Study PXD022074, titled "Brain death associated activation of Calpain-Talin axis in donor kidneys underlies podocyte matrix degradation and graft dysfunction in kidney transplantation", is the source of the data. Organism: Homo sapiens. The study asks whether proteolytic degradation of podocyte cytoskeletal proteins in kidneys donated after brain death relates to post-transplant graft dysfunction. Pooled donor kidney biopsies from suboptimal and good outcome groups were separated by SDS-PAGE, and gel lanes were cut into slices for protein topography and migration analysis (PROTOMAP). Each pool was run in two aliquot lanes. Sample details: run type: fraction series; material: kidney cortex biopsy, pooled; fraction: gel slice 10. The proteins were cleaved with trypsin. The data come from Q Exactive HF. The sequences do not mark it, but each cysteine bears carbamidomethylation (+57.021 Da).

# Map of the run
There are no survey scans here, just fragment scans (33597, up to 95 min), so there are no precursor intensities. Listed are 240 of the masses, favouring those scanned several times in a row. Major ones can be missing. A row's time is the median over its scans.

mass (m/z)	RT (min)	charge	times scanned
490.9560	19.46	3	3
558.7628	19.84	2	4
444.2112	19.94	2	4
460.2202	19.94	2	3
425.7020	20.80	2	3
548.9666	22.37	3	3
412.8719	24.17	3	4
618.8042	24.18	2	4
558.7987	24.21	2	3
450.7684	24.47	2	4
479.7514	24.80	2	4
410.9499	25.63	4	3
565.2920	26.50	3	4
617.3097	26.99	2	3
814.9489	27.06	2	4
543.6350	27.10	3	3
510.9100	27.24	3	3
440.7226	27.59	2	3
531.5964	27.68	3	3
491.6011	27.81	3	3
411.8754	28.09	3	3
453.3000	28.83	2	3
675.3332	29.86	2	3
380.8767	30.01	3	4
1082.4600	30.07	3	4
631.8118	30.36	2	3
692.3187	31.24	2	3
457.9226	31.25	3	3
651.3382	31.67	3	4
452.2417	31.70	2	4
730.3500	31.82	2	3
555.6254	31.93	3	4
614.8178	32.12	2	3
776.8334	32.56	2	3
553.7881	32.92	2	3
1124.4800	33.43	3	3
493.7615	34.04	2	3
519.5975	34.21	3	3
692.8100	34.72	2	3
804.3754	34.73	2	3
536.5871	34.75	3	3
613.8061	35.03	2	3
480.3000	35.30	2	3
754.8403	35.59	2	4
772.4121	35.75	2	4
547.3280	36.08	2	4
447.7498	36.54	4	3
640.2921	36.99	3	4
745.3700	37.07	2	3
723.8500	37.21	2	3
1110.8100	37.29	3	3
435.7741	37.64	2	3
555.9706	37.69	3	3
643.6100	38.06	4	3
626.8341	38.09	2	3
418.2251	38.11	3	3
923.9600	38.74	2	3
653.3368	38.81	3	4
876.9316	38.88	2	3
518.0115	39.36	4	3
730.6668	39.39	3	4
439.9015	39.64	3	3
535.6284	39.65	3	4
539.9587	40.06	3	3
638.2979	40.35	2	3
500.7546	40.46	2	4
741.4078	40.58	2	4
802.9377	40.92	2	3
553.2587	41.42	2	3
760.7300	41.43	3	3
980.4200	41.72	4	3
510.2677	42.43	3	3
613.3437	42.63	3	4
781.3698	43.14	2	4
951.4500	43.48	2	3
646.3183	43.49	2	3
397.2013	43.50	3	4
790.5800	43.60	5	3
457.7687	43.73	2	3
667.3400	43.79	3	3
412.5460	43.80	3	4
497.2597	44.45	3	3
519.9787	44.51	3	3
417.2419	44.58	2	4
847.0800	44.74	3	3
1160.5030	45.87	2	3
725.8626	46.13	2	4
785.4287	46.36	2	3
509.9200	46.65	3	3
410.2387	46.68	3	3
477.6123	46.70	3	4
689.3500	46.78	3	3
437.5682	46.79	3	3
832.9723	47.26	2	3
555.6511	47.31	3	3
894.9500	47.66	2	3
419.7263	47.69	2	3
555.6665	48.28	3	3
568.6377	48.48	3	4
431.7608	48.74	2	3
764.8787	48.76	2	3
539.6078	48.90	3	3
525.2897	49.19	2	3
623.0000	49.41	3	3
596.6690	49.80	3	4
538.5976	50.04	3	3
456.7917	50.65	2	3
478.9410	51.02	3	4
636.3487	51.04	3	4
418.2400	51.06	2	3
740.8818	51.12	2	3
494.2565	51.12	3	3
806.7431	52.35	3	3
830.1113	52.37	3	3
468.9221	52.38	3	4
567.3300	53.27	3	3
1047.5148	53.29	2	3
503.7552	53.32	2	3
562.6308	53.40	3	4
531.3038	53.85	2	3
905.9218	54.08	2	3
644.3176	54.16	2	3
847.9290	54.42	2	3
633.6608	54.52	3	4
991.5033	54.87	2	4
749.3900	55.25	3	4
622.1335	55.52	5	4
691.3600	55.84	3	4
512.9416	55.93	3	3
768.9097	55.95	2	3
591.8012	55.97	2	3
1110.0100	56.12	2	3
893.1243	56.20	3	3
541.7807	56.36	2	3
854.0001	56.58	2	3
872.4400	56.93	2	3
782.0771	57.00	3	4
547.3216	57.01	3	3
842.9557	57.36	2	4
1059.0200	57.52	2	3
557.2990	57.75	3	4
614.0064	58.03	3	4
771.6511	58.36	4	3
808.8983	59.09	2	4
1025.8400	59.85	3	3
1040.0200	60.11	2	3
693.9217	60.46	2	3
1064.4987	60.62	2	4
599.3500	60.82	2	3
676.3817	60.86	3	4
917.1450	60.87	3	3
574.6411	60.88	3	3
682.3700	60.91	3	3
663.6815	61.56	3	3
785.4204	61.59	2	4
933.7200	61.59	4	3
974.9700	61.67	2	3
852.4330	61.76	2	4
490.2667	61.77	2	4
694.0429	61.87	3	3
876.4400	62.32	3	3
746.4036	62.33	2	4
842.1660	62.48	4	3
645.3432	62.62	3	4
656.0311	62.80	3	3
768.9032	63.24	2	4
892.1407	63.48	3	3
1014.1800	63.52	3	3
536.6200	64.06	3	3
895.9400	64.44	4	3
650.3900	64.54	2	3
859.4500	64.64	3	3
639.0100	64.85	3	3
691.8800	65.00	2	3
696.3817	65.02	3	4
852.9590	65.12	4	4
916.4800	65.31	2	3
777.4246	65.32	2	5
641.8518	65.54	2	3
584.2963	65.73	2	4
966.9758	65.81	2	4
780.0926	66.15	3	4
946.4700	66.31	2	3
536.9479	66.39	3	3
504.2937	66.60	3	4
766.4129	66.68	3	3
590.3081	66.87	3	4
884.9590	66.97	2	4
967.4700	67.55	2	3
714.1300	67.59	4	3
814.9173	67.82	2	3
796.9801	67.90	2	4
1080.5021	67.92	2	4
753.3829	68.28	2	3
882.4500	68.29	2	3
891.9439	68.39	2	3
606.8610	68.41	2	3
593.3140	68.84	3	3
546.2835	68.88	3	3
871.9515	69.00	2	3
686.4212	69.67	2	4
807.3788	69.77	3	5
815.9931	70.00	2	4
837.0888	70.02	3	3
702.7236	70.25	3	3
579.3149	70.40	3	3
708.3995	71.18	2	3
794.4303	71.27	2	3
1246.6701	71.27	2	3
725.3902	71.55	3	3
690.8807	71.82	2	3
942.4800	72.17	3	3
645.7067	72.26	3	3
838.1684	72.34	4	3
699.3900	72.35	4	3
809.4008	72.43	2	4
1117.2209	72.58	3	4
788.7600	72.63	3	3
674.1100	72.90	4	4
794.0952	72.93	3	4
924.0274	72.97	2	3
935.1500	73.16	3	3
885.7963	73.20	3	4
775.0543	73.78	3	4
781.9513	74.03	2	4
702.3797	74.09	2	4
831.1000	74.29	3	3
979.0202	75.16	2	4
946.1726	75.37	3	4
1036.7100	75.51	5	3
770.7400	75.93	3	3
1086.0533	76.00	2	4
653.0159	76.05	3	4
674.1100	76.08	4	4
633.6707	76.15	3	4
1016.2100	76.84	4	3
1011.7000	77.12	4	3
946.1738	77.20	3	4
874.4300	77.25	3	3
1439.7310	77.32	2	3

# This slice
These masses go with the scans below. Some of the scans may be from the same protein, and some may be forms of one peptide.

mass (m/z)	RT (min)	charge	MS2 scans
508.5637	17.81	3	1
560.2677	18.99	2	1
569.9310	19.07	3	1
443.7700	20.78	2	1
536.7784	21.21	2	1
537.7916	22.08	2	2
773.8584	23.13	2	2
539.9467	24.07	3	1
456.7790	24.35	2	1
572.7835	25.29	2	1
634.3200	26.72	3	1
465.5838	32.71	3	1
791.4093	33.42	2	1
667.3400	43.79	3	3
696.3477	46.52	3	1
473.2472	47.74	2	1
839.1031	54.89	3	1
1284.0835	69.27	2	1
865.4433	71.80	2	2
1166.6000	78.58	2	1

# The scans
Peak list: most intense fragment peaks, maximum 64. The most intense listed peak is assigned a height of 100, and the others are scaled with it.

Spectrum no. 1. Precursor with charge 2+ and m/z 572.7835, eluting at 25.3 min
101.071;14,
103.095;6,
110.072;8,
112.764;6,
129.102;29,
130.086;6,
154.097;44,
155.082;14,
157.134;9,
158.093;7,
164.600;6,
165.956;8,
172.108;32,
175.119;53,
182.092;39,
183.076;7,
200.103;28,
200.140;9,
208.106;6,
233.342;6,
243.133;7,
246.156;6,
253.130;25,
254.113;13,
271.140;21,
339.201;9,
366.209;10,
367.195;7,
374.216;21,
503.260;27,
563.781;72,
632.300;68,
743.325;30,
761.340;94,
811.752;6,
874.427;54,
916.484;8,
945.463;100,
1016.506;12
Fragment annotation: 175.12 is y1+ +R, 246.16 is y2+ +A, 374.22 is y3+ +Q, 503.26 is y4+ +E, 632.30 is y5+ +E, 761.34 is y6+ +E, 874.43 is y7+ +L, 945.46 is y8+ +A, 1016.51 is y9+ +A, 200.10 is b2+ +QA, 271.14 is b3+ +A, 158.09 is y1-NH3+, 743.33 is y6-H2O+, 182.09 is b2-H2O+, 183.08 is b2-NH3+, 253.13 is b3-H2O+, 254.11 is b3-NH3+, 366.21 is b4-H2O+, 367.20 is b4-NH3+, 101.07 is a1+, 172.11 is a2+, 563.78 is precursor-H2O++, 243.13 is internal LE
First choice: QAALEEEQAR
Assignment confidence: 99%
Not ruled out: none
From: Phosphatidylinositol-binding clathrin assembly protein (PICALM, Q13492)

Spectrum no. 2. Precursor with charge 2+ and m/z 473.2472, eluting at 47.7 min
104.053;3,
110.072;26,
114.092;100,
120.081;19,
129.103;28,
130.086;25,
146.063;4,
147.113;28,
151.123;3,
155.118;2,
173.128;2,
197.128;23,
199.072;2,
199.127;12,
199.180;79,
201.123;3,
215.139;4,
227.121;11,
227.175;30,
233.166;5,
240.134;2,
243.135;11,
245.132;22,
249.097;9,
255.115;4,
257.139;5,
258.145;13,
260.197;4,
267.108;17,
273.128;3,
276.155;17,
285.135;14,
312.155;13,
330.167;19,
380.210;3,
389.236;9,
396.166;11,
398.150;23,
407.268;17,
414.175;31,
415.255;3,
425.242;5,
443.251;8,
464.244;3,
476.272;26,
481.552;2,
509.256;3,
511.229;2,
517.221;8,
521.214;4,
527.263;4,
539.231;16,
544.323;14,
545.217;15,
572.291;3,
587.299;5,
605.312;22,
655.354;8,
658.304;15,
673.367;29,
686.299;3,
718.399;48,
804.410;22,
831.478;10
Fragment annotation: 147.11 is y1+ +K, 260.20 is y2+ +I, 407.27 is y3+ +F, 544.32 is y4+ +H, 673.37 is y5+ +E, 804.41 is y6+ +M, 273.13 is b2+ +(+42.01)-VM, 539.23 is b4+ +EH, 686.30 is b5+ +F, 129.10 is y1-H2O+, 130.09 is y1-NH3+, 655.35 is y5-H2O+, 255.12 is b2-H2O+, 521.21 is b4-H2O+, 114.09 is a1+, 245.13 is a2+, 658.30 is a5+, 464.24 is precursor-H2O++, 396.17 is internal EHF-H2O, 398.15 is internal MEH, 414.18 is internal EHF, 527.26 is internal EHFI, 545.22 is internal MEHF, 104.05 is M immonium, 110.07 is H immonium, 120.08 is F immonium
First choice: (+42.01)-VMEHFIK
Assignment confidence: 85%
Not ruled out: none
From: Endoplasmic reticulum chaperone BiP (HSPA5, P11021)

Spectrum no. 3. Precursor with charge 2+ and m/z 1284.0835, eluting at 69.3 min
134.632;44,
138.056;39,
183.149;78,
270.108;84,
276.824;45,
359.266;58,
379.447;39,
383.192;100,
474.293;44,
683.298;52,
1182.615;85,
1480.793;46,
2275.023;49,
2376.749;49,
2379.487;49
Fragment annotation: 359.27 is y3+ +LVK, 474.29 is y4+ +D, 1182.62 is y11+, 270.11 is b3+ +GDP, 383.19 is b4+ +I, 683.30 is b7+ +GDQ
First choice: GDPIGDQWEEEEGGFNYAVDLVK
Assignment confidence: 90%
Not ruled out: none
From: Methylenetetrahydrofolate reductase (NADPH) (MTHFR, P42898)

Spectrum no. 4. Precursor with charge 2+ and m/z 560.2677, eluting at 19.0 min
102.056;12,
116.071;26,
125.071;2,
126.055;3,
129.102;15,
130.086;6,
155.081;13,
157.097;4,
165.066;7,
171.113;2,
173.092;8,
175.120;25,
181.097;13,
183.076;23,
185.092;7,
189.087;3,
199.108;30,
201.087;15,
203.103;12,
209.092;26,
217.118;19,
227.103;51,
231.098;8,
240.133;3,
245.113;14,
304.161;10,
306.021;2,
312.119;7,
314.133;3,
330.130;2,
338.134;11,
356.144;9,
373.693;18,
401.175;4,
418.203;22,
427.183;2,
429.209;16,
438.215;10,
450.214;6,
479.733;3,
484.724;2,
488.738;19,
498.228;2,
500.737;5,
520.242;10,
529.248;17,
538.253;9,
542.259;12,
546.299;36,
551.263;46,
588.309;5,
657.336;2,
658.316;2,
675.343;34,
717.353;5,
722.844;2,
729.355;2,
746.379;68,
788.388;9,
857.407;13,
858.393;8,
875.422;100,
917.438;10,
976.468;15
Fragment annotation: none made
First choice: not identified

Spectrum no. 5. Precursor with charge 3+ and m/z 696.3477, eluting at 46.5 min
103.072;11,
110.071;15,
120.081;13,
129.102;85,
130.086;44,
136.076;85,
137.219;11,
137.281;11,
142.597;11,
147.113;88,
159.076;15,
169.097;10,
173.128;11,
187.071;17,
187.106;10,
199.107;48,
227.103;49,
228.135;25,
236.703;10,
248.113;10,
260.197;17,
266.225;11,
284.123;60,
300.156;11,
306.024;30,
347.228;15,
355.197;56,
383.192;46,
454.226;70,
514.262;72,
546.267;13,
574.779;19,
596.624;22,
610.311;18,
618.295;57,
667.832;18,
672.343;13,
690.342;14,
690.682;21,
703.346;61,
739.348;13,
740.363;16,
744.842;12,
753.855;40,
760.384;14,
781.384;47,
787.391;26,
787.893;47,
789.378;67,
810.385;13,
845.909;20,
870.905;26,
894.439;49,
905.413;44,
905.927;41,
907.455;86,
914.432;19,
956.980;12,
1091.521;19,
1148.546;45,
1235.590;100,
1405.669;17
Fragment annotation: 147.11 is y1+ +K, 610.31 is y4+ +FCR, 739.35 is y5+ +E, 810.39 is y6+ +A, 907.46 is y7+ +P, 454.23 is y7++, 1091.52 is y9+ +PS, 546.27 is y9++, 1148.55 is y10+ +G, 574.78 is y10++, 1235.59 is y11+ +S, 618.30 is y11++, 667.83 is y12++ +V, 1405.67 is y13+ +A, 703.35 is y13++, 781.38 is y15++ +GV, 845.91 is y16++ +E, 894.44 is y17++ +P, 596.62 is y17+++, 187.07 is b2+ +AD, 300.16 is b3+ +L, 129.10 is y1-H2O+, 130.09 is y1-NH3+, 159.08 is a2+, 690.34 is precursor-H2O+++, 690.68 is precursor-NH3+++, 169.10 is internal PA, 187.11 is internal VS, 199.11 is internal PE-CO, 227.10 is internal PE, 228.14 is internal GVA, 284.12 is internal PEG, 383.19 is internal PEGV, 120.08 is F immonium
First choice: ADLPEGVAVSGPSPAEFCRK
Assignment confidence: 99%
Not ruled out: none
From: Mitochondrial Rho GTPase 2 (RHOT2, Q8IXI1)

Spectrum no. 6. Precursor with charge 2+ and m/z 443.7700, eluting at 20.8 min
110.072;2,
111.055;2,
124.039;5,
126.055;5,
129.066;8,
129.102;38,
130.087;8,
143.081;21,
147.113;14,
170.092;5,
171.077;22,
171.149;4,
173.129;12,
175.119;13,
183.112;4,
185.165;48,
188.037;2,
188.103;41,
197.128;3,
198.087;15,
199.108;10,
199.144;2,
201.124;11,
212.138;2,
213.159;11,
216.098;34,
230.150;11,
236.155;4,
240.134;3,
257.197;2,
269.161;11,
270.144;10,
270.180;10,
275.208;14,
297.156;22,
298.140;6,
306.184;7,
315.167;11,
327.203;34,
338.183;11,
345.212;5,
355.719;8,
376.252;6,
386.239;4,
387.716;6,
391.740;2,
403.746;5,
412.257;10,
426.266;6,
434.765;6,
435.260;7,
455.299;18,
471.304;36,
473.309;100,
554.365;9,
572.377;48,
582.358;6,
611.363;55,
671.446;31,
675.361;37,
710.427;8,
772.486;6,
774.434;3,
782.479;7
Fragment annotation: 147.11 is y1+ +K, 275.21 is y2+ +K, 376.25 is y3+ +T, 473.31 is y4+ +P, 572.38 is y5+ +V, 671.45 is y6+ +V, 772.49 is y7+ +T, 216.10 is b2+ +NT, 315.17 is b3+ +V, 129.10 is y1-H2O+, 130.09 is y1-NH3+, 257.20 is y2-H2O+, 455.30 is y4-H2O+, 554.37 is y5-H2O+, 198.09 is b2-H2O+, 297.16 is b3-H2O+, 298.14 is b3-NH3+, 188.10 is a2+, 434.77 is precursor-H2O++, 435.26 is precursor-NH3++, 171.15 is internal VV-CO, 173.13 is internal TV-CO, 183.11 is internal TV-H2O, 197.13 is internal VP, 199.11 is internal PT, 199.14 is internal VV, 201.12 is internal TV, 212.14 is internal TK-H2O, 230.15 is internal TK, 327.20 is internal PTK
First choice: NTVVPTKK
Assignment confidence: 99%
Not ruled out: none
From: Endoplasmic reticulum chaperone BiP (HSPA5, P11021)

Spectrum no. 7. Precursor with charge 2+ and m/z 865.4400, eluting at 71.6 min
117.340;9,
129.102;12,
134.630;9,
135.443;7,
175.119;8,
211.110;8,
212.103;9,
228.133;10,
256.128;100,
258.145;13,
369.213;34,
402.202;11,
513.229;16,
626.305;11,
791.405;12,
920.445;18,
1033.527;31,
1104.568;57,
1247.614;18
Fragment annotation: 175.12 is y1+ +R, 791.41 is y7+, 920.45 is y8+ +E, 1033.53 is y9+ +L, 1104.57 is y10+ +A, 256.13 is b2+ +(+26.02)-TQ, 513.23 is b4+ +EQ, 228.13 is a2+
First choice: (+26.02)-TQEQLALEMAELTAR
Assignment confidence: 80%
Not ruled out: none
From: Moesin (MSN, P26038), if the peptide is right

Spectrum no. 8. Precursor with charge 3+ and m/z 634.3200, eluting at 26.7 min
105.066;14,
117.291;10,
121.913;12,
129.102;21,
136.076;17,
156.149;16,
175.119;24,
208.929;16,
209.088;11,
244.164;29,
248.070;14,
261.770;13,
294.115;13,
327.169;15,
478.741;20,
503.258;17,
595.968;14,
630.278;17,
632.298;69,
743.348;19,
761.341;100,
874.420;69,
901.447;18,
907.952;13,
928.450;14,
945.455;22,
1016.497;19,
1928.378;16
Relative to scan 1, this peptide measures about 756.39 Da heavier. The peaks in common include scan 1's y1+, y4+, y5+, y6+, y7+, y8+ and y9+.
Fragment annotation: 175.12 is y1+ +R, 503.26 is y4+ +EQA, 632.30 is y5+ +E, 761.34 is y6+ +E, 874.42 is y7+ +L, 945.46 is y8+ +A, 1016.50 is y9+ +A, 901.45 is y15++, 478.74 is b8++, 928.45 is y8-NH3+
First choice: VDEREKQAALEEEQAR
Assignment confidence: 99%
Not ruled out: none
From: Phosphatidylinositol-binding clathrin assembly protein (PICALM, Q13492)

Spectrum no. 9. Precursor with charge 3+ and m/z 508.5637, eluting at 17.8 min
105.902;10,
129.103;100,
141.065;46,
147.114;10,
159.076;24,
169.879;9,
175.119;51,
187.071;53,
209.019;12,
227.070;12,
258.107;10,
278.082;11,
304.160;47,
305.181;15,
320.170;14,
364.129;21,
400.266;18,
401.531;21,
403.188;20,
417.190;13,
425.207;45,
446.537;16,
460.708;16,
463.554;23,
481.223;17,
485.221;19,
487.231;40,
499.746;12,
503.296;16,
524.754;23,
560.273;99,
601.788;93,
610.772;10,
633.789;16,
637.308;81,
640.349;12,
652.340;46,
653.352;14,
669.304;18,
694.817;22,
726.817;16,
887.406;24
Fragment annotation: 175.12 is y1+ +R, 304.16 is y2+ +E, 403.19 is y6++, 460.71 is y7++ +D, 524.75 is y8++ +K, 560.27 is y9++ +A, 633.79 is y10++ +M(+15.99), 669.30 is y11++ +A, 726.82 is y12++ +D, 187.07 is b2+ +AD, 258.11 is b3+ +A, 610.77 is b11++, 601.79 is y10-CH4SO++, 637.31 is y11-CH4SO++, 694.82 is y12-CH4SO++, 159.08 is a2+, 487.23 is precursor-CH4SO+++
First choice: ADAM(+15.99)AKDRSEEER
Assignment confidence: 99%
Not ruled out: none
From: Moesin (MSN, P26038)

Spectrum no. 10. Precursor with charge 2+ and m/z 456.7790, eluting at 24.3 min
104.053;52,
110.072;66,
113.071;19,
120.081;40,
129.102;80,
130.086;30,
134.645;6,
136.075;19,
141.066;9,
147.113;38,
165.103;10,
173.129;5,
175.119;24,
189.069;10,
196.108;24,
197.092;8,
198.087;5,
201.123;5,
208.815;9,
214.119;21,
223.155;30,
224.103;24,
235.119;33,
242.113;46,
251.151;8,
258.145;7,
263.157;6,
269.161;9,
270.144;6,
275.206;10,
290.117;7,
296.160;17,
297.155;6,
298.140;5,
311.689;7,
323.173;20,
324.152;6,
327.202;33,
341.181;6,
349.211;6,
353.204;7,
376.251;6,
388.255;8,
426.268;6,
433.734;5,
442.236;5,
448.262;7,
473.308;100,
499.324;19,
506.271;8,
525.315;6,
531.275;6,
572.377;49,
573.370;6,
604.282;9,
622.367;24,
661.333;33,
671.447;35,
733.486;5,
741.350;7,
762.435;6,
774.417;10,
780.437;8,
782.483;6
Relative to scan 6, the neutral mass is about 26.02 Da heavier. Recurring here: that scan's y1+, y2+, y3+, y4+, y5+ and y6+. Shifted by that mass: scan 6's b2+ to 242.11, b3+ to 341.18.
Fragment annotation: 147.11 is y1+ +K, 275.21 is y2+ +K, 376.25 is y3+ +T, 473.31 is y4+ +P, 572.38 is y5+ +V, 671.45 is y6+ +V, 141.07 is b1+ +(+26.02)-N, 242.11 is b2+ +T, 341.18 is b3+ +V, 129.10 is y1-H2O+, 130.09 is y1-NH3+, 224.10 is b2-H2O+, 323.17 is b3-H2O+, 324.15 is b3-NH3+, 113.07 is a1+, 214.12 is a2+, 448.26 is precursor-NH3++, 327.20 is internal PTK, 426.27 is internal VPTK
First choice: (+26.02)-NTVVPTKK
Assignment confidence: 80%
Not ruled out: none
From: Endoplasmic reticulum chaperone BiP (HSPA5, P11021), if the peptide is right

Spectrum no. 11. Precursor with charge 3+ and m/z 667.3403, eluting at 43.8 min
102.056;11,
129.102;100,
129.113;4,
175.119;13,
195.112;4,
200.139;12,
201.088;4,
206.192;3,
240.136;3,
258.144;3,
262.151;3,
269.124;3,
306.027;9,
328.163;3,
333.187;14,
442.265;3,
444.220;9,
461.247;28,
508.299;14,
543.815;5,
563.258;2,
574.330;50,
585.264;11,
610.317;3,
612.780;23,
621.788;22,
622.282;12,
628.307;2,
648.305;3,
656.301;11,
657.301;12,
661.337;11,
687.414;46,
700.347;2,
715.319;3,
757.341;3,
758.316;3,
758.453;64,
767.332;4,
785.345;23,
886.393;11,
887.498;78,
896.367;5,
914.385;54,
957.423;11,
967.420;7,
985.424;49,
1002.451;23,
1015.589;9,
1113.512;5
Fragment annotation: 175.12 is y1+ +R, 262.15 is y2+ +S, 333.19 is y3+ +A, 461.25 is y4+ +Q, 574.33 is y5+ +L, 687.41 is y6+ +L, 758.45 is y7+ +A, 887.50 is y8+ +E, 1015.59 is y9+ +K, 508.30 is y9++, 543.82 is y10++ +A, 328.16 is b2+ +(+42.01)-ER, 585.26 is b4+ +QE, 656.30 is b5+ +A, 785.35 is b6+ +E, 914.39 is b7+ +E, 985.42 is b8+ +A, 1113.51 is b9+ +K, 621.79 is b10++ +E, 657.30 is b11++ +A, 444.22 is y4-NH3+, 767.33 is b6-H2O+, 896.37 is b7-H2O+, 967.42 is b8-H2O+, 612.78 is b10-H2O++, 648.31 is b11-H2O++, 628.31 is a5+, 886.39 is a7+, 957.42 is a8+, 661.34 is precursor-H2O+++, 200.14 is internal AK, 201.09 is internal EA, 240.14 is internal KE-H2O, 258.14 is internal KE, 442.27 is internal KEAL, 102.06 is E immonium, 129.11 is R immonium
First choice: (+42.01)-ERQEAEEAKEALLQASR
Assignment confidence: 80%
Not ruled out: none
From: Moesin (MSN, P26038), if the peptide is right

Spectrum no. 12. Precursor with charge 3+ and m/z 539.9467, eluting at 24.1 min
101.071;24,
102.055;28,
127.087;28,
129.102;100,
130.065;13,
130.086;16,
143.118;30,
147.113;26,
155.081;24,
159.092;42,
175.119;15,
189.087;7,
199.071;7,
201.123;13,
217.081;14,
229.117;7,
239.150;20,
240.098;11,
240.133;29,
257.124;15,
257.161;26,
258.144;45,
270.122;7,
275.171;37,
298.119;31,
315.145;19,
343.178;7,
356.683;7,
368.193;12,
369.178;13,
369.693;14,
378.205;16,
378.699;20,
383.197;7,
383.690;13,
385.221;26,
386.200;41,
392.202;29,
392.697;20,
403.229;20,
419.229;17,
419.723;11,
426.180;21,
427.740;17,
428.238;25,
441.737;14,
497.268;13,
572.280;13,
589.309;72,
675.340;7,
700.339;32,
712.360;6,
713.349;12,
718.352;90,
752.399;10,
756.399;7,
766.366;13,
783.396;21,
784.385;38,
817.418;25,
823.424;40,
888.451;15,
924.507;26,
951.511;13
Fragment annotation: 147.11 is y1+ +K, 275.17 is y2+ +Q, 403.23 is y3+ +Q, 589.31 is y4+ +W, 718.35 is y5+ +E, 817.42 is y6+ +V, 888.45 is y7+ +A, 257.16 is b2+ +QK, 129.10 is y1-H2O+, 130.09 is y1-NH3+, 258.14 is y2-NH3+, 385.22 is y3-H2O+, 386.20 is y3-NH3+, 572.28 is y4-NH3+, 700.34 is y5-H2O+, 239.15 is b2-H2O+, 240.13 is b2-NH3+, 497.27 is b4-NH3+, 712.36 is b6-H2O+, 713.35 is b6-NH3+, 356.68 is b6-H2O++, 783.40 is b7-H2O+, 784.39 is b7-NH3+, 392.20 is b7-H2O++, 392.70 is b7-NH3++, 441.74 is b8-H2O++, 101.07 is a1+, 189.09 is internal ES-CO, 199.07 is internal ES-H2O, 201.12 is internal VE-CO, 217.08 is internal ES, 229.12 is internal VE, 257.12 is internal QQ, 315.15 is internal WQ, 102.06 is E immonium, 159.09 is W immonium
First choice: QKKESEAVEWQQK
Assignment confidence: 99%
Not ruled out: none
From: Moesin (MSN, P26038)

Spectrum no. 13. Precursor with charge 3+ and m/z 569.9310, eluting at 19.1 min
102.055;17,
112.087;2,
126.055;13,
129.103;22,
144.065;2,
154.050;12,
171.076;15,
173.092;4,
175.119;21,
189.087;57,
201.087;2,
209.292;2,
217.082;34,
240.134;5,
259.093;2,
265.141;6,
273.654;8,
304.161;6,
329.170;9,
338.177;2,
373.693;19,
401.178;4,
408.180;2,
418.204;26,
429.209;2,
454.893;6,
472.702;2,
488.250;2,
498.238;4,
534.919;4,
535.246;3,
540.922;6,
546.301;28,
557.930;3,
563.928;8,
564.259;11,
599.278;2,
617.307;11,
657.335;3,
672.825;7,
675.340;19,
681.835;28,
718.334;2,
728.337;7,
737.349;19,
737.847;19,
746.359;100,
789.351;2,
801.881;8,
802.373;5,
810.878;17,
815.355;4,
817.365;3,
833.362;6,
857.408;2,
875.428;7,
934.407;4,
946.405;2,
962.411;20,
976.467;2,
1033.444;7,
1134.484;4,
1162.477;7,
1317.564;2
Fragment annotation: 175.12 is y1+ +R, 304.16 is y2+ +E, 418.20 is y3+ +N, 546.30 is y4+ +K, 273.65 is y4++, 675.34 is y5+ +E, 338.18 is y5++, 373.69 is y6++ +A, 875.43 is y7+ +E, 976.47 is y8+ +T, 617.31 is y10++ +RT, 681.84 is y11++ +E, 454.89 is y11+++, 746.36 is y12++ +E, 810.88 is y13++ +E, 540.92 is y13+++, 217.08 is b2+ +SE, 833.36 is b7+, 962.41 is b8+ +E, 1033.44 is b9+ +A, 1162.48 is b10+ +E, 401.18 is y3-NH3+, 265.14 is y4-NH3++, 657.34 is y5-H2O+, 329.17 is y5-H2O++, 857.41 is y7-H2O+, 429.21 is y7-H2O++, 672.83 is y11-H2O++, 737.35 is y12-H2O++, 737.85 is y12-NH3++, 801.88 is y13-H2O++, 802.37 is y13-NH3++, 815.36 is b7-H2O+, 408.18 is b7-H2O++, 472.70 is b8-H2O++, 189.09 is a2+, 934.41 is a8+, 563.93 is precursor-H2O+++, 564.26 is precursor-NH3+++, 173.09 is internal EA-CO, 201.09 is internal EA, 259.09 is internal EE, 488.25 is internal ERTT, 102.06 is E immonium, 112.09 is R-NH3 immonium
First choice: SEEERTTEAEKNER
Assignment confidence: 99%
Not ruled out: none
From: Moesin (MSN, P26038)

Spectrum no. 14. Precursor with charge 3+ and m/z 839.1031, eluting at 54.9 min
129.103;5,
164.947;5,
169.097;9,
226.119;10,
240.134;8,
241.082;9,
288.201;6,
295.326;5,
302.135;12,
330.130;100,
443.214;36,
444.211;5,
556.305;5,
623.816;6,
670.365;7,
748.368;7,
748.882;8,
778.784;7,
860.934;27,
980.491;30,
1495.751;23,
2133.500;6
Fragment annotation: 670.37 is y5+, 1495.75 is y12+, 748.37 is y12++, 860.93 is y14++ +PQ, 980.49 is y17++ +PAA, 330.13 is b3+ +(+42.01)-TDA, 443.21 is b4+ +L, 556.31 is b5+ +L, 129.10 is y1-H2O+, 241.08 is b2-H2O+, 302.14 is a3+, 169.10 is internal PA, 226.12 is internal PQ, 240.13 is internal PAA
First choice: (+42.01)-TDALLPAAPQPLEKENDGYFRK
Assignment confidence: 90%
Not ruled out: none
From: Rhophilin-2 (RHPN2, Q8IUC4)

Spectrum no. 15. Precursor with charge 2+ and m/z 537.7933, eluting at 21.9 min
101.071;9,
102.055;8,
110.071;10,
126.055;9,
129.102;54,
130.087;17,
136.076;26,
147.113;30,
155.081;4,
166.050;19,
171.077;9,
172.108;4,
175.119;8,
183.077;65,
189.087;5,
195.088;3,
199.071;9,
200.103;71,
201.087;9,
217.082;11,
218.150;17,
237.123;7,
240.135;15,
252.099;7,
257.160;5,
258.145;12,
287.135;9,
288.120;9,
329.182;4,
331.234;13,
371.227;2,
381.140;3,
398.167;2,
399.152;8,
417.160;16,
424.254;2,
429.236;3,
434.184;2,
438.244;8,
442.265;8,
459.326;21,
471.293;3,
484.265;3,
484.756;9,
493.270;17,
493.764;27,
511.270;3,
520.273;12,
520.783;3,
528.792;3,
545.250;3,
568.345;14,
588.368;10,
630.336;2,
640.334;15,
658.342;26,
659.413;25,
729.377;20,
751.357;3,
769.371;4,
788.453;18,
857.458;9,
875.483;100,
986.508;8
Fragment annotation: 147.11 is y1+ +K, 218.15 is y2+ +A, 331.23 is y3+ +L, 459.33 is y4+ +K, 588.37 is y5+ +E, 659.41 is y6+ +A, 788.45 is y7+ +E, 875.48 is y8+ +S, 438.24 is y8++, 200.10 is b2+ +AQ, 287.14 is b3+ +S, 129.10 is y1-H2O+, 130.09 is y1-NH3+, 429.24 is y8-H2O++, 986.51 is y9-NH3+, 493.27 is y9-H2O++, 493.76 is y9-NH3++, 183.08 is b2-NH3+, 398.17 is b4-H2O+, 399.15 is b4-NH3+, 172.11 is a2+, 528.79 is precursor-H2O++, 189.09 is internal SE-CO, 199.07 is internal SE-H2O, 201.09 is internal EA, 217.08 is internal SE, 240.14 is internal EK-H2O, 258.15 is internal EK, 288.12 is internal SEA, 329.18 is internal AEK, 371.23 is internal EKL, 417.16 is internal SEAE, 442.27 is internal AEKL, 101.07 is Q immonium, 102.06 is E immonium
First choice: AQSEAEKLAK
Assignment confidence: 99%
Not ruled out: none
From: Moesin (MSN, P26038)

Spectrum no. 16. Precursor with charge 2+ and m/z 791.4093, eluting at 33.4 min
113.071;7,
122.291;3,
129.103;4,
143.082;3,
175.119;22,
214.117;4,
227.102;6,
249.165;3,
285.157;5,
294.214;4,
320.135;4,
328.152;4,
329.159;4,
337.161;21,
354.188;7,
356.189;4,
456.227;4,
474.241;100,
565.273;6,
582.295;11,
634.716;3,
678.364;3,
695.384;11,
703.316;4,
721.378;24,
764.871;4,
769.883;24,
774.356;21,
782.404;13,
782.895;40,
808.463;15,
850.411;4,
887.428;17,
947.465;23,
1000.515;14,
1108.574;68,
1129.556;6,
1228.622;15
Fragment annotation: 175.12 is y1+ +R, 474.24 is y4+ +QGN, 703.32 is y6+ +ND, 774.36 is y7+ +A, 887.43 is y8+ +I, 1000.52 is y9+ +I, 1129.56 is y10+ +E, 565.27 is y10++, 1228.62 is y11+ +V, 721.38 is y13++ +GR, 354.19 is b3+ +(+26.02)-NGR, 582.30 is b5+ +VE, 695.38 is b6+ +I, 808.46 is b7+ +I, 1108.57 is b10+ +AND, 329.16 is y3-NH3+, 456.23 is y4-H2O+, 337.16 is b3-NH3+, 678.36 is b6-NH3+, 113.07 is a1+, 782.40 is precursor-H2O++, 782.90 is precursor-NH3++
First choice: (+26.02)-NGRVEIIANDQGNR
Assignment confidence: 90%
Not ruled out: none
From: Endoplasmic reticulum chaperone BiP (HSPA5, P11021)

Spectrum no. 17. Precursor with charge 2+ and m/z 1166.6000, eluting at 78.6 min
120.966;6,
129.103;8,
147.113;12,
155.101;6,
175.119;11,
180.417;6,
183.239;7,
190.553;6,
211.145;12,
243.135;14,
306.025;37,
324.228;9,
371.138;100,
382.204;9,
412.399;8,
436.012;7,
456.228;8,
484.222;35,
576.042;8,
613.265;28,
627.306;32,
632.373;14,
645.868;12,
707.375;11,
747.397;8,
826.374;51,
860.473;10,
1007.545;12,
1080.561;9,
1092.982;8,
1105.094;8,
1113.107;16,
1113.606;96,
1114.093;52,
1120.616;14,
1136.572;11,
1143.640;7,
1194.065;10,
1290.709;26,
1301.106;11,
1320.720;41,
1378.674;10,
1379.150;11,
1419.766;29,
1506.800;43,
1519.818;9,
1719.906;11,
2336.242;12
Fragment annotation: 147.11 is y1+ +K, 632.37 is y5+, 747.40 is y6+ +D, 860.47 is y7+ +L, 1007.55 is y8+ +F, 1136.57 is y9+ +E, 1320.72 is y11+ +AL, 1419.77 is y12+ +V, 1506.80 is y13+ +S, 1719.91 is y15+ +NV, 371.14 is b3+ +(-17.03)-QMQ, 484.22 is b4+ +L, 613.27 is b5+ +E, 826.37 is b7+ +NV, 129.10 is y1-H2O+, 456.23 is a4+, 243.14 is internal LE
First choice: (-17.03)-QMQLENVSVALEFLDRESIK
Assignment confidence: 99%
Not ruled out: none
From: Filamin-A (FLNA, P21333) (or a close relative)

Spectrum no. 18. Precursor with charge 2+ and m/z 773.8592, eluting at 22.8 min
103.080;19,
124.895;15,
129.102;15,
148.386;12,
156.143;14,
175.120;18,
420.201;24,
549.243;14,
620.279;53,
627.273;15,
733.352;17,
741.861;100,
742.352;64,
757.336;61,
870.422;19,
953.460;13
Fragment annotation: 175.12 is y1+ +R, 420.20 is y3+ +NM, 549.24 is y4+ +E, 620.28 is y5+ +A, 757.34 is y6+ +H, 870.42 is y7+ +I, 953.46 is y8-CH4SO+, 741.86 is precursor-CH4SO++
First choice: KTANDM(+15.99)IHAENMR
Assignment confidence: 99%
Not ruled out: none
From: Moesin (MSN, P26038)

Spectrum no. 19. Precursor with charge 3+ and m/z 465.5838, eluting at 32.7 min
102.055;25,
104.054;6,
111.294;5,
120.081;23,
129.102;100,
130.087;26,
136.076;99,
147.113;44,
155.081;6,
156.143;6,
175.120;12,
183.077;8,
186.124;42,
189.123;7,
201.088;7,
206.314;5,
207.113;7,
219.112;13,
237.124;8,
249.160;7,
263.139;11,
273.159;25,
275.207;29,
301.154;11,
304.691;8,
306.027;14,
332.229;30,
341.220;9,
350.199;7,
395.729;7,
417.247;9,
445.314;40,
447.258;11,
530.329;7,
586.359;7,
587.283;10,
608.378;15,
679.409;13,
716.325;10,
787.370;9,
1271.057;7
Fragment annotation: 147.11 is y1+ +K, 275.21 is y2+ +K, 332.23 is y3+ +G, 445.31 is y4+ +L, 608.38 is y5+ +Y, 304.69 is y5++, 679.41 is y6+ +A, 587.28 is b5+, 716.33 is b6+ +E, 787.37 is b7+ +A, 129.10 is y1-H2O+, 130.09 is y1-NH3+, 395.73 is y7-H2O++, 183.08 is internal AE-H2O, 186.12 is internal GK, 201.09 is internal AE, 102.06 is E immonium, 104.05 is M immonium, 136.08 is Y immonium
First choice: (+26.02)-MKETAEAYLGKK
Assignment confidence: 85%
Not ruled out: none
From: Endoplasmic reticulum chaperone BiP (HSPA5, P11021)

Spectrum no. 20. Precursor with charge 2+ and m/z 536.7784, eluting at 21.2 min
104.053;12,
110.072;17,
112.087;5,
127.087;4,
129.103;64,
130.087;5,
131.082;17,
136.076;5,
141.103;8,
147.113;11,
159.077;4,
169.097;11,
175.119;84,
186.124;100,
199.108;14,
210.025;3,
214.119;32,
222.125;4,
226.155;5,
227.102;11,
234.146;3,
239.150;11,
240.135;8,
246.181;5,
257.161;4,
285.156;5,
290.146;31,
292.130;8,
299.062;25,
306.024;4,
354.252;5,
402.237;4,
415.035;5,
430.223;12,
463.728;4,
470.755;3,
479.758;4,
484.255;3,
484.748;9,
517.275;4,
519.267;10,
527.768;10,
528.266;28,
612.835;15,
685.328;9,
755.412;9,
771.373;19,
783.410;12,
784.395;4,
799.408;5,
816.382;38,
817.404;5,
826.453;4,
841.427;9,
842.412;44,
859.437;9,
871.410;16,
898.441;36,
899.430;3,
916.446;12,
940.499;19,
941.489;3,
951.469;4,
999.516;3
Fragment annotation: 175.12 is y1+ +R, 290.15 is y2+ +D, 859.44 is y8+, 430.22 is y8++, 479.76 is y9++ +V, 214.12 is b2+ +NV, 285.16 is b3+ +A, 783.41 is b8+, 898.44 is b9+ +D, 771.37 is y7-NH3+, 841.43 is y8-H2O+, 842.41 is y8-NH3+, 940.50 is y9-H2O+, 941.49 is y9-NH3+, 470.76 is y9-H2O++, 186.12 is a2+, 257.16 is a3+, 755.41 is a8+, 528.27 is precursor-NH3++, 112.09 is R-NH3 immonium
First choice: NVAGGVREDR
Assignment confidence: 95%
Not ruled out: none
From: Mitochondrial Rho GTPase 2 (RHOT2, Q8IXI1)

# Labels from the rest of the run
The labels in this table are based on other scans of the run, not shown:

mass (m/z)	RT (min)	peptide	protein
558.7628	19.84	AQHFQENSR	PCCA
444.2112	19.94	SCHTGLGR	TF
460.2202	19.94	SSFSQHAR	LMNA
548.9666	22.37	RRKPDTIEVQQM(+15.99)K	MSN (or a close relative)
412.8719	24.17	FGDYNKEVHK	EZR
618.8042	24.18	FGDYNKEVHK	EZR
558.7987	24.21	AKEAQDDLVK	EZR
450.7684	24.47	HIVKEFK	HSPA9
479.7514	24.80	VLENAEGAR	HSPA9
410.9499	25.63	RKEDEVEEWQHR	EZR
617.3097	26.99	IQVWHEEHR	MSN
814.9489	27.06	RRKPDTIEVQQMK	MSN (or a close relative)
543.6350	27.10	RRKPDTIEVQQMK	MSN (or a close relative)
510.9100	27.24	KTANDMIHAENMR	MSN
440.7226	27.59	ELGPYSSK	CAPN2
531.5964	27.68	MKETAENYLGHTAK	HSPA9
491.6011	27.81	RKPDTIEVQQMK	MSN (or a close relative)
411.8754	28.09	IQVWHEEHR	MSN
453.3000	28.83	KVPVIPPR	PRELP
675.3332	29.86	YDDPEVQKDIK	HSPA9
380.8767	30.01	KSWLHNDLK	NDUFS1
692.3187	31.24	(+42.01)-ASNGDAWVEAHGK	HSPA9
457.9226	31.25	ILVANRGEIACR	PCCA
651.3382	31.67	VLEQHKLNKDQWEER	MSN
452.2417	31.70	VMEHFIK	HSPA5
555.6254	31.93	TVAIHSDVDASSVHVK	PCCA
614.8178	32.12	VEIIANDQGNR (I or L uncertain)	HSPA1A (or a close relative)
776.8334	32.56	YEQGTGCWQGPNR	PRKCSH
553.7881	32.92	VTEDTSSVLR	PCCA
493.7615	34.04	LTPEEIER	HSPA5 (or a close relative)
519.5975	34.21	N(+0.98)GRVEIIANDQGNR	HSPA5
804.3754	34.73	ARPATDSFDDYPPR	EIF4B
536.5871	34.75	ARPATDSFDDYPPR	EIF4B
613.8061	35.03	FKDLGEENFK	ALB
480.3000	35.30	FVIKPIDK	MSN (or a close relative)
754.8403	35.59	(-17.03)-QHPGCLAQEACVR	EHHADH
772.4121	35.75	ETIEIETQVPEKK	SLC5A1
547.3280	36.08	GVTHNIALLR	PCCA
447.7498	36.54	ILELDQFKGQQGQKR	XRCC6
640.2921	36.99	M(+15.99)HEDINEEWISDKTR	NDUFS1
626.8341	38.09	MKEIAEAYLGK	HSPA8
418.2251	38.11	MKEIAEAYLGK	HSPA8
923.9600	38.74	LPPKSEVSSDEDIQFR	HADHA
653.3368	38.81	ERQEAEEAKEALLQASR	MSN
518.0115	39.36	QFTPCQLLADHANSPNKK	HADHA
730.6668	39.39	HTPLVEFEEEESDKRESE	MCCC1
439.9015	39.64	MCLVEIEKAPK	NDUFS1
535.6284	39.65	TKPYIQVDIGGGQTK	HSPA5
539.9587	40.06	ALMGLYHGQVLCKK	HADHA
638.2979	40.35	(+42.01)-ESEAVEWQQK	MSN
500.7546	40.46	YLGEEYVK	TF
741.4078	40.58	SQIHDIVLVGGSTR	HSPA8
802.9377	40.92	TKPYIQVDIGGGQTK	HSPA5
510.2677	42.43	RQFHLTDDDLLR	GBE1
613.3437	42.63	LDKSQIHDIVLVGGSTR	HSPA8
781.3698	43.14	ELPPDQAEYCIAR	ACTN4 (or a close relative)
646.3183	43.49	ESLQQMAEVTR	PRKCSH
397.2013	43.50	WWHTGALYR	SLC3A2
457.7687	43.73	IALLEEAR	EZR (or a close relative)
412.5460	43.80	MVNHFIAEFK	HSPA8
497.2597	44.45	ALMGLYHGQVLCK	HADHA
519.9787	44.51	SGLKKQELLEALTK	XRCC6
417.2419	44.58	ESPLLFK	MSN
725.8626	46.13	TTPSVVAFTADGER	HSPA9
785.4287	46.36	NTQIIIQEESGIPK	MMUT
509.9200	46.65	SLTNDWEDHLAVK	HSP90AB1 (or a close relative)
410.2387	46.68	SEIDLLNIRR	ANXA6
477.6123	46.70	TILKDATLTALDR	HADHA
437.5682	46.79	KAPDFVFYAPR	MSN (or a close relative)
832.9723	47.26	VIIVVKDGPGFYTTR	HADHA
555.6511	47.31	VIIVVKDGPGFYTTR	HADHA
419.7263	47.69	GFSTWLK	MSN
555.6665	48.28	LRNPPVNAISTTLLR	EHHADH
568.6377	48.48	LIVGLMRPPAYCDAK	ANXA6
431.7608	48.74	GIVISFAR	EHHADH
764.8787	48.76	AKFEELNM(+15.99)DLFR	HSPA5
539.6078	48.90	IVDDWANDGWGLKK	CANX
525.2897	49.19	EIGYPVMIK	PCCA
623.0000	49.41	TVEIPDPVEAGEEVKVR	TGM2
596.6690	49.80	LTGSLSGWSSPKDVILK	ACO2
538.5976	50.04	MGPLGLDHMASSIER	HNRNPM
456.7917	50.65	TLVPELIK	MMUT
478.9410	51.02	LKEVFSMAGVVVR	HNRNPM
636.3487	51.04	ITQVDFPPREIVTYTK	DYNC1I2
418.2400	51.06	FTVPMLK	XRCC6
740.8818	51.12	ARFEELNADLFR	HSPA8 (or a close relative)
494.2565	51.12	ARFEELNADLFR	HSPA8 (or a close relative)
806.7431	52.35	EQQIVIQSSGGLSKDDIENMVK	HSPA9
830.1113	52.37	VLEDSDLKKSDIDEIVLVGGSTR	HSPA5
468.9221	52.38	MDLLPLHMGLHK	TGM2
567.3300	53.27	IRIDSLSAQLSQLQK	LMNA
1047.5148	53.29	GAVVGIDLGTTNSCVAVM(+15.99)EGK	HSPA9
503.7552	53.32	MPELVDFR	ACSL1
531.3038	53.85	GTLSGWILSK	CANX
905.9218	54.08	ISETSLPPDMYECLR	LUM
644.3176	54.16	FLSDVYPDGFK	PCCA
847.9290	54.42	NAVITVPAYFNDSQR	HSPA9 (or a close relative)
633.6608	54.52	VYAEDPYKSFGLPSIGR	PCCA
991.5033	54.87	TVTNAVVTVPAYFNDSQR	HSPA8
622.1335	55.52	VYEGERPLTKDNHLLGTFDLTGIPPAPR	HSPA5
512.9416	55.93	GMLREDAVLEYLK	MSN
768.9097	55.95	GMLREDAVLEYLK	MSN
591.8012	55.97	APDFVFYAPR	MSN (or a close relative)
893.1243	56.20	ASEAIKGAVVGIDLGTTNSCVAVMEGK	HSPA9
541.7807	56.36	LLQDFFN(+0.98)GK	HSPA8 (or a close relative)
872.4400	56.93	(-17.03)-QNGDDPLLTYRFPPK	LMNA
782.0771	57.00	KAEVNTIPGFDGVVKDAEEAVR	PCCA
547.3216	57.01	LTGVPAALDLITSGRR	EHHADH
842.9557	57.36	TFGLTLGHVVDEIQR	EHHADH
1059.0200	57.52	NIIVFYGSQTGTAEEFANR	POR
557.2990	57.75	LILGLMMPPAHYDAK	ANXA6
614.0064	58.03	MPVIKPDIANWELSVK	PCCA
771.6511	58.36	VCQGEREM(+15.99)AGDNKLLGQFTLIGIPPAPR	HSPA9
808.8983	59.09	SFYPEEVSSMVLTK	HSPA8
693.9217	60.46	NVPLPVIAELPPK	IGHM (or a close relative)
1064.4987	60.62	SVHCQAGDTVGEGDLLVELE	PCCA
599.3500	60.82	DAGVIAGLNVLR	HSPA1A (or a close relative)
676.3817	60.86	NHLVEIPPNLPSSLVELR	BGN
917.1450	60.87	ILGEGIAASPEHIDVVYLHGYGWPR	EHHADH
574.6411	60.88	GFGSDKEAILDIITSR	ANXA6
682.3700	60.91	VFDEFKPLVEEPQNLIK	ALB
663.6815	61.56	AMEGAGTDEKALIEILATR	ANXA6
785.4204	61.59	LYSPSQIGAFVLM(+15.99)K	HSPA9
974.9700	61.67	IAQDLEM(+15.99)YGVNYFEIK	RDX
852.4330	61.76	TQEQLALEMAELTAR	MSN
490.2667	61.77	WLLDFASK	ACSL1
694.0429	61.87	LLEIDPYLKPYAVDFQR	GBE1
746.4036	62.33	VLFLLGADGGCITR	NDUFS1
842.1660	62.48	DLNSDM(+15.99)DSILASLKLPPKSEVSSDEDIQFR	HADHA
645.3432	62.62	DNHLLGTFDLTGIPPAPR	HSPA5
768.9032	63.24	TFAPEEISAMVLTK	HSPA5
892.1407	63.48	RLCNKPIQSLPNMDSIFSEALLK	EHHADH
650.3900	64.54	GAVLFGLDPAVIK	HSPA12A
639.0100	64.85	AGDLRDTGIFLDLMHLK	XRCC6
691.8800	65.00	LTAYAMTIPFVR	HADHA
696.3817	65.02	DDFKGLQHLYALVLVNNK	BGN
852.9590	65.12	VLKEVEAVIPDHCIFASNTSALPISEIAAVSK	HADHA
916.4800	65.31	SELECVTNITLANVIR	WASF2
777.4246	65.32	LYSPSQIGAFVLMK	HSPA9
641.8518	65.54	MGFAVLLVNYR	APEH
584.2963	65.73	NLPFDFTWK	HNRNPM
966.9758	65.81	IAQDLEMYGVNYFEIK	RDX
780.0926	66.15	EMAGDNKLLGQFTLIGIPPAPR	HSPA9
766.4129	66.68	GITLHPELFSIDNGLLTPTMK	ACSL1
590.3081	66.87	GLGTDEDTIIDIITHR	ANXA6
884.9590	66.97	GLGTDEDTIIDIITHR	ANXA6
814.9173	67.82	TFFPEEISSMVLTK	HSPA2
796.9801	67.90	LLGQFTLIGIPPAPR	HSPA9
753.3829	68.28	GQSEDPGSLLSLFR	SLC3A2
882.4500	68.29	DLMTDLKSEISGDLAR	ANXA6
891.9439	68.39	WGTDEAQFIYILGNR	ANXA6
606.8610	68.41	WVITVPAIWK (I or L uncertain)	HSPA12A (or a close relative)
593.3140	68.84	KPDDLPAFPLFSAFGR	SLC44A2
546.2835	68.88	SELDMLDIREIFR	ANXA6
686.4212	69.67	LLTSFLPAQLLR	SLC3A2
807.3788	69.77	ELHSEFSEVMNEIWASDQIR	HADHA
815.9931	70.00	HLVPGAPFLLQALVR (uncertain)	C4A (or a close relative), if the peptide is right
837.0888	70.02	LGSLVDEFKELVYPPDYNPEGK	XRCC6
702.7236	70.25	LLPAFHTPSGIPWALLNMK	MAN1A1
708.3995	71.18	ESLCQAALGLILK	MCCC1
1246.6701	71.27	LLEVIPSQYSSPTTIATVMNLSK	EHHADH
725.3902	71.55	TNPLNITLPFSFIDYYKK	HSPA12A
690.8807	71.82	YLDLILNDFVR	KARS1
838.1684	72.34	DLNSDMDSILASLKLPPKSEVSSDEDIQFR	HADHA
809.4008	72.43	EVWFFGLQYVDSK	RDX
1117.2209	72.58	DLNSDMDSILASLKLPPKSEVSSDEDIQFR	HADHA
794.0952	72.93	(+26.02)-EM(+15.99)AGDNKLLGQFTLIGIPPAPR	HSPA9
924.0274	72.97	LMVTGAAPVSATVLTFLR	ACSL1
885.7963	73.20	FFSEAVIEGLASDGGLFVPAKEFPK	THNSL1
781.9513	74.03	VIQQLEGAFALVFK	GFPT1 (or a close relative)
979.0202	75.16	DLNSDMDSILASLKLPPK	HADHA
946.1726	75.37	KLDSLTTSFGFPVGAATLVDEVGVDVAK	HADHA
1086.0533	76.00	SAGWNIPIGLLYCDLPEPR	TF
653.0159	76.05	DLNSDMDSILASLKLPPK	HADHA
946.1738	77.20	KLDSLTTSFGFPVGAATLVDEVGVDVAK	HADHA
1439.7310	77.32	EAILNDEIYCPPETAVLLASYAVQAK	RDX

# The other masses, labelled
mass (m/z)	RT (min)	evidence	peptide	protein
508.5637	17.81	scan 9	ADAM(+15.99)AKDRSEEER	MSN
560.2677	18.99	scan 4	no label	-
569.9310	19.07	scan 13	SEEERTTEAEKNER	MSN
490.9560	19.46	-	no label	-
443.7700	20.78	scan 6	NTVVPTKK	HSPA5
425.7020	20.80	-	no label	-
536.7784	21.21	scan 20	NVAGGVREDR	RHOT2
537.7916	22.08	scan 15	AQSEAEKLAK	MSN
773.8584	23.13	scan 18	KTANDM(+15.99)IHAENMR	MSN
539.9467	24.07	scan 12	QKKESEAVEWQQK	MSN
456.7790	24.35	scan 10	(+26.02)-NTVVPTKK (uncertain)	HSPA5, if the peptide is right
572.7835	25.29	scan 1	QAALEEEQAR	PICALM
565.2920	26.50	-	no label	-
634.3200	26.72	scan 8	VDEREKQAALEEEQAR	PICALM
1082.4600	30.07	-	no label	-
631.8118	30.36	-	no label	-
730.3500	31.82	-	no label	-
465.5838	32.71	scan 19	(+26.02)-MKETAEAYLGKK	HSPA5
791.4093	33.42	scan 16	(+26.02)-NGRVEIIANDQGNR	HSPA5
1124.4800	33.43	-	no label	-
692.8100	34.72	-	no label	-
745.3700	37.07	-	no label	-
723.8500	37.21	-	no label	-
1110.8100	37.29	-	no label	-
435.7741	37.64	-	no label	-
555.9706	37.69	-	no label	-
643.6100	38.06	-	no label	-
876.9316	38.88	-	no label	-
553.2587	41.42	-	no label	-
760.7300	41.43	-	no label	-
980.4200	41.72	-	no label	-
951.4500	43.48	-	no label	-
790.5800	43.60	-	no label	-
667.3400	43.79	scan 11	(+42.01)-ERQEAEEAKEALLQASR (uncertain)	MSN, if the peptide is right
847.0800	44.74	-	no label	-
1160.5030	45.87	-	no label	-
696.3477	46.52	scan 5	ADLPEGVAVSGPSPAEFCRK	RHOT2
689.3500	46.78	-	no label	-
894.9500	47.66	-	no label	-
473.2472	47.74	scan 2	(+42.01)-VMEHFIK	HSPA5
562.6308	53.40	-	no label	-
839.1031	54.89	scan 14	(+42.01)-TDALLPAAPQPLEKENDGYFRK	RHPN2
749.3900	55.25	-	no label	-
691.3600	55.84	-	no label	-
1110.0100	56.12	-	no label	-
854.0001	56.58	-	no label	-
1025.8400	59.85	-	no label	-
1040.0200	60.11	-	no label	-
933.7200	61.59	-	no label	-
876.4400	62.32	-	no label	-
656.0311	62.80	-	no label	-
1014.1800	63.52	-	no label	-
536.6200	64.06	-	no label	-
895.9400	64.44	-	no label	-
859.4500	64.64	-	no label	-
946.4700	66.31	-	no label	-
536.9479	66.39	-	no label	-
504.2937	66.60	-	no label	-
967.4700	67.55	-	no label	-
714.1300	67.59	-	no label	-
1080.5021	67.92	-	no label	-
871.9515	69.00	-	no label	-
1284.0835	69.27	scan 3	GDPIGDQWEEEEGGFNYAVDLVK	MTHFR
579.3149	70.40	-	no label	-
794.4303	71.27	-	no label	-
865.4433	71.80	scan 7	(+26.02)-TQEQLALEMAELTAR (uncertain)	MSN, if the peptide is right
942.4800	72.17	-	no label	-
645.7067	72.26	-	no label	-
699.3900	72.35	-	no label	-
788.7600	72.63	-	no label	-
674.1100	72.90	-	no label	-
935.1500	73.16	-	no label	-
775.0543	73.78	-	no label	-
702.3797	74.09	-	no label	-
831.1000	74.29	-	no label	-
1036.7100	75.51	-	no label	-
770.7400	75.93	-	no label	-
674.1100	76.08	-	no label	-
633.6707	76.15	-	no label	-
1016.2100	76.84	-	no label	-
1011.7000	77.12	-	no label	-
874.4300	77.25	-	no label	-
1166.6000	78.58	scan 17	(-17.03)-QMQLENVSVALEFLDRESIK	FLNA (or a close relative)

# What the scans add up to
- Scans 1 and 8: 2 peptides of Phosphatidylinositol-binding clathrin assembly protein (PICALM, Q13492). These scans cover residues 319-334 of its 652 residues.
- Scans 2, 6, 16 and 19: 4 peptides of Endoplasmic reticulum chaperone BiP (HSPA5, P11021). These scans cover residues 47-60, 153-164, 262-268 and 440-447 of its 654 residues. Scan 10 may belong here too.
- Scans 5 and 20: 2 peptides of Mitochondrial Rho GTPase 2 (RHOT2, Q8IXI1). These scans cover residues 236-245 and 526-545 of its 618 residues.
- Scans 9, 12, 13, 15 and 18: 5 peptides of Moesin (MSN, P26038). These scans cover residues 382-391, 436-448, 496-517 and 538-550 of its 577 residues. Scans 7 and 11 may belong here too.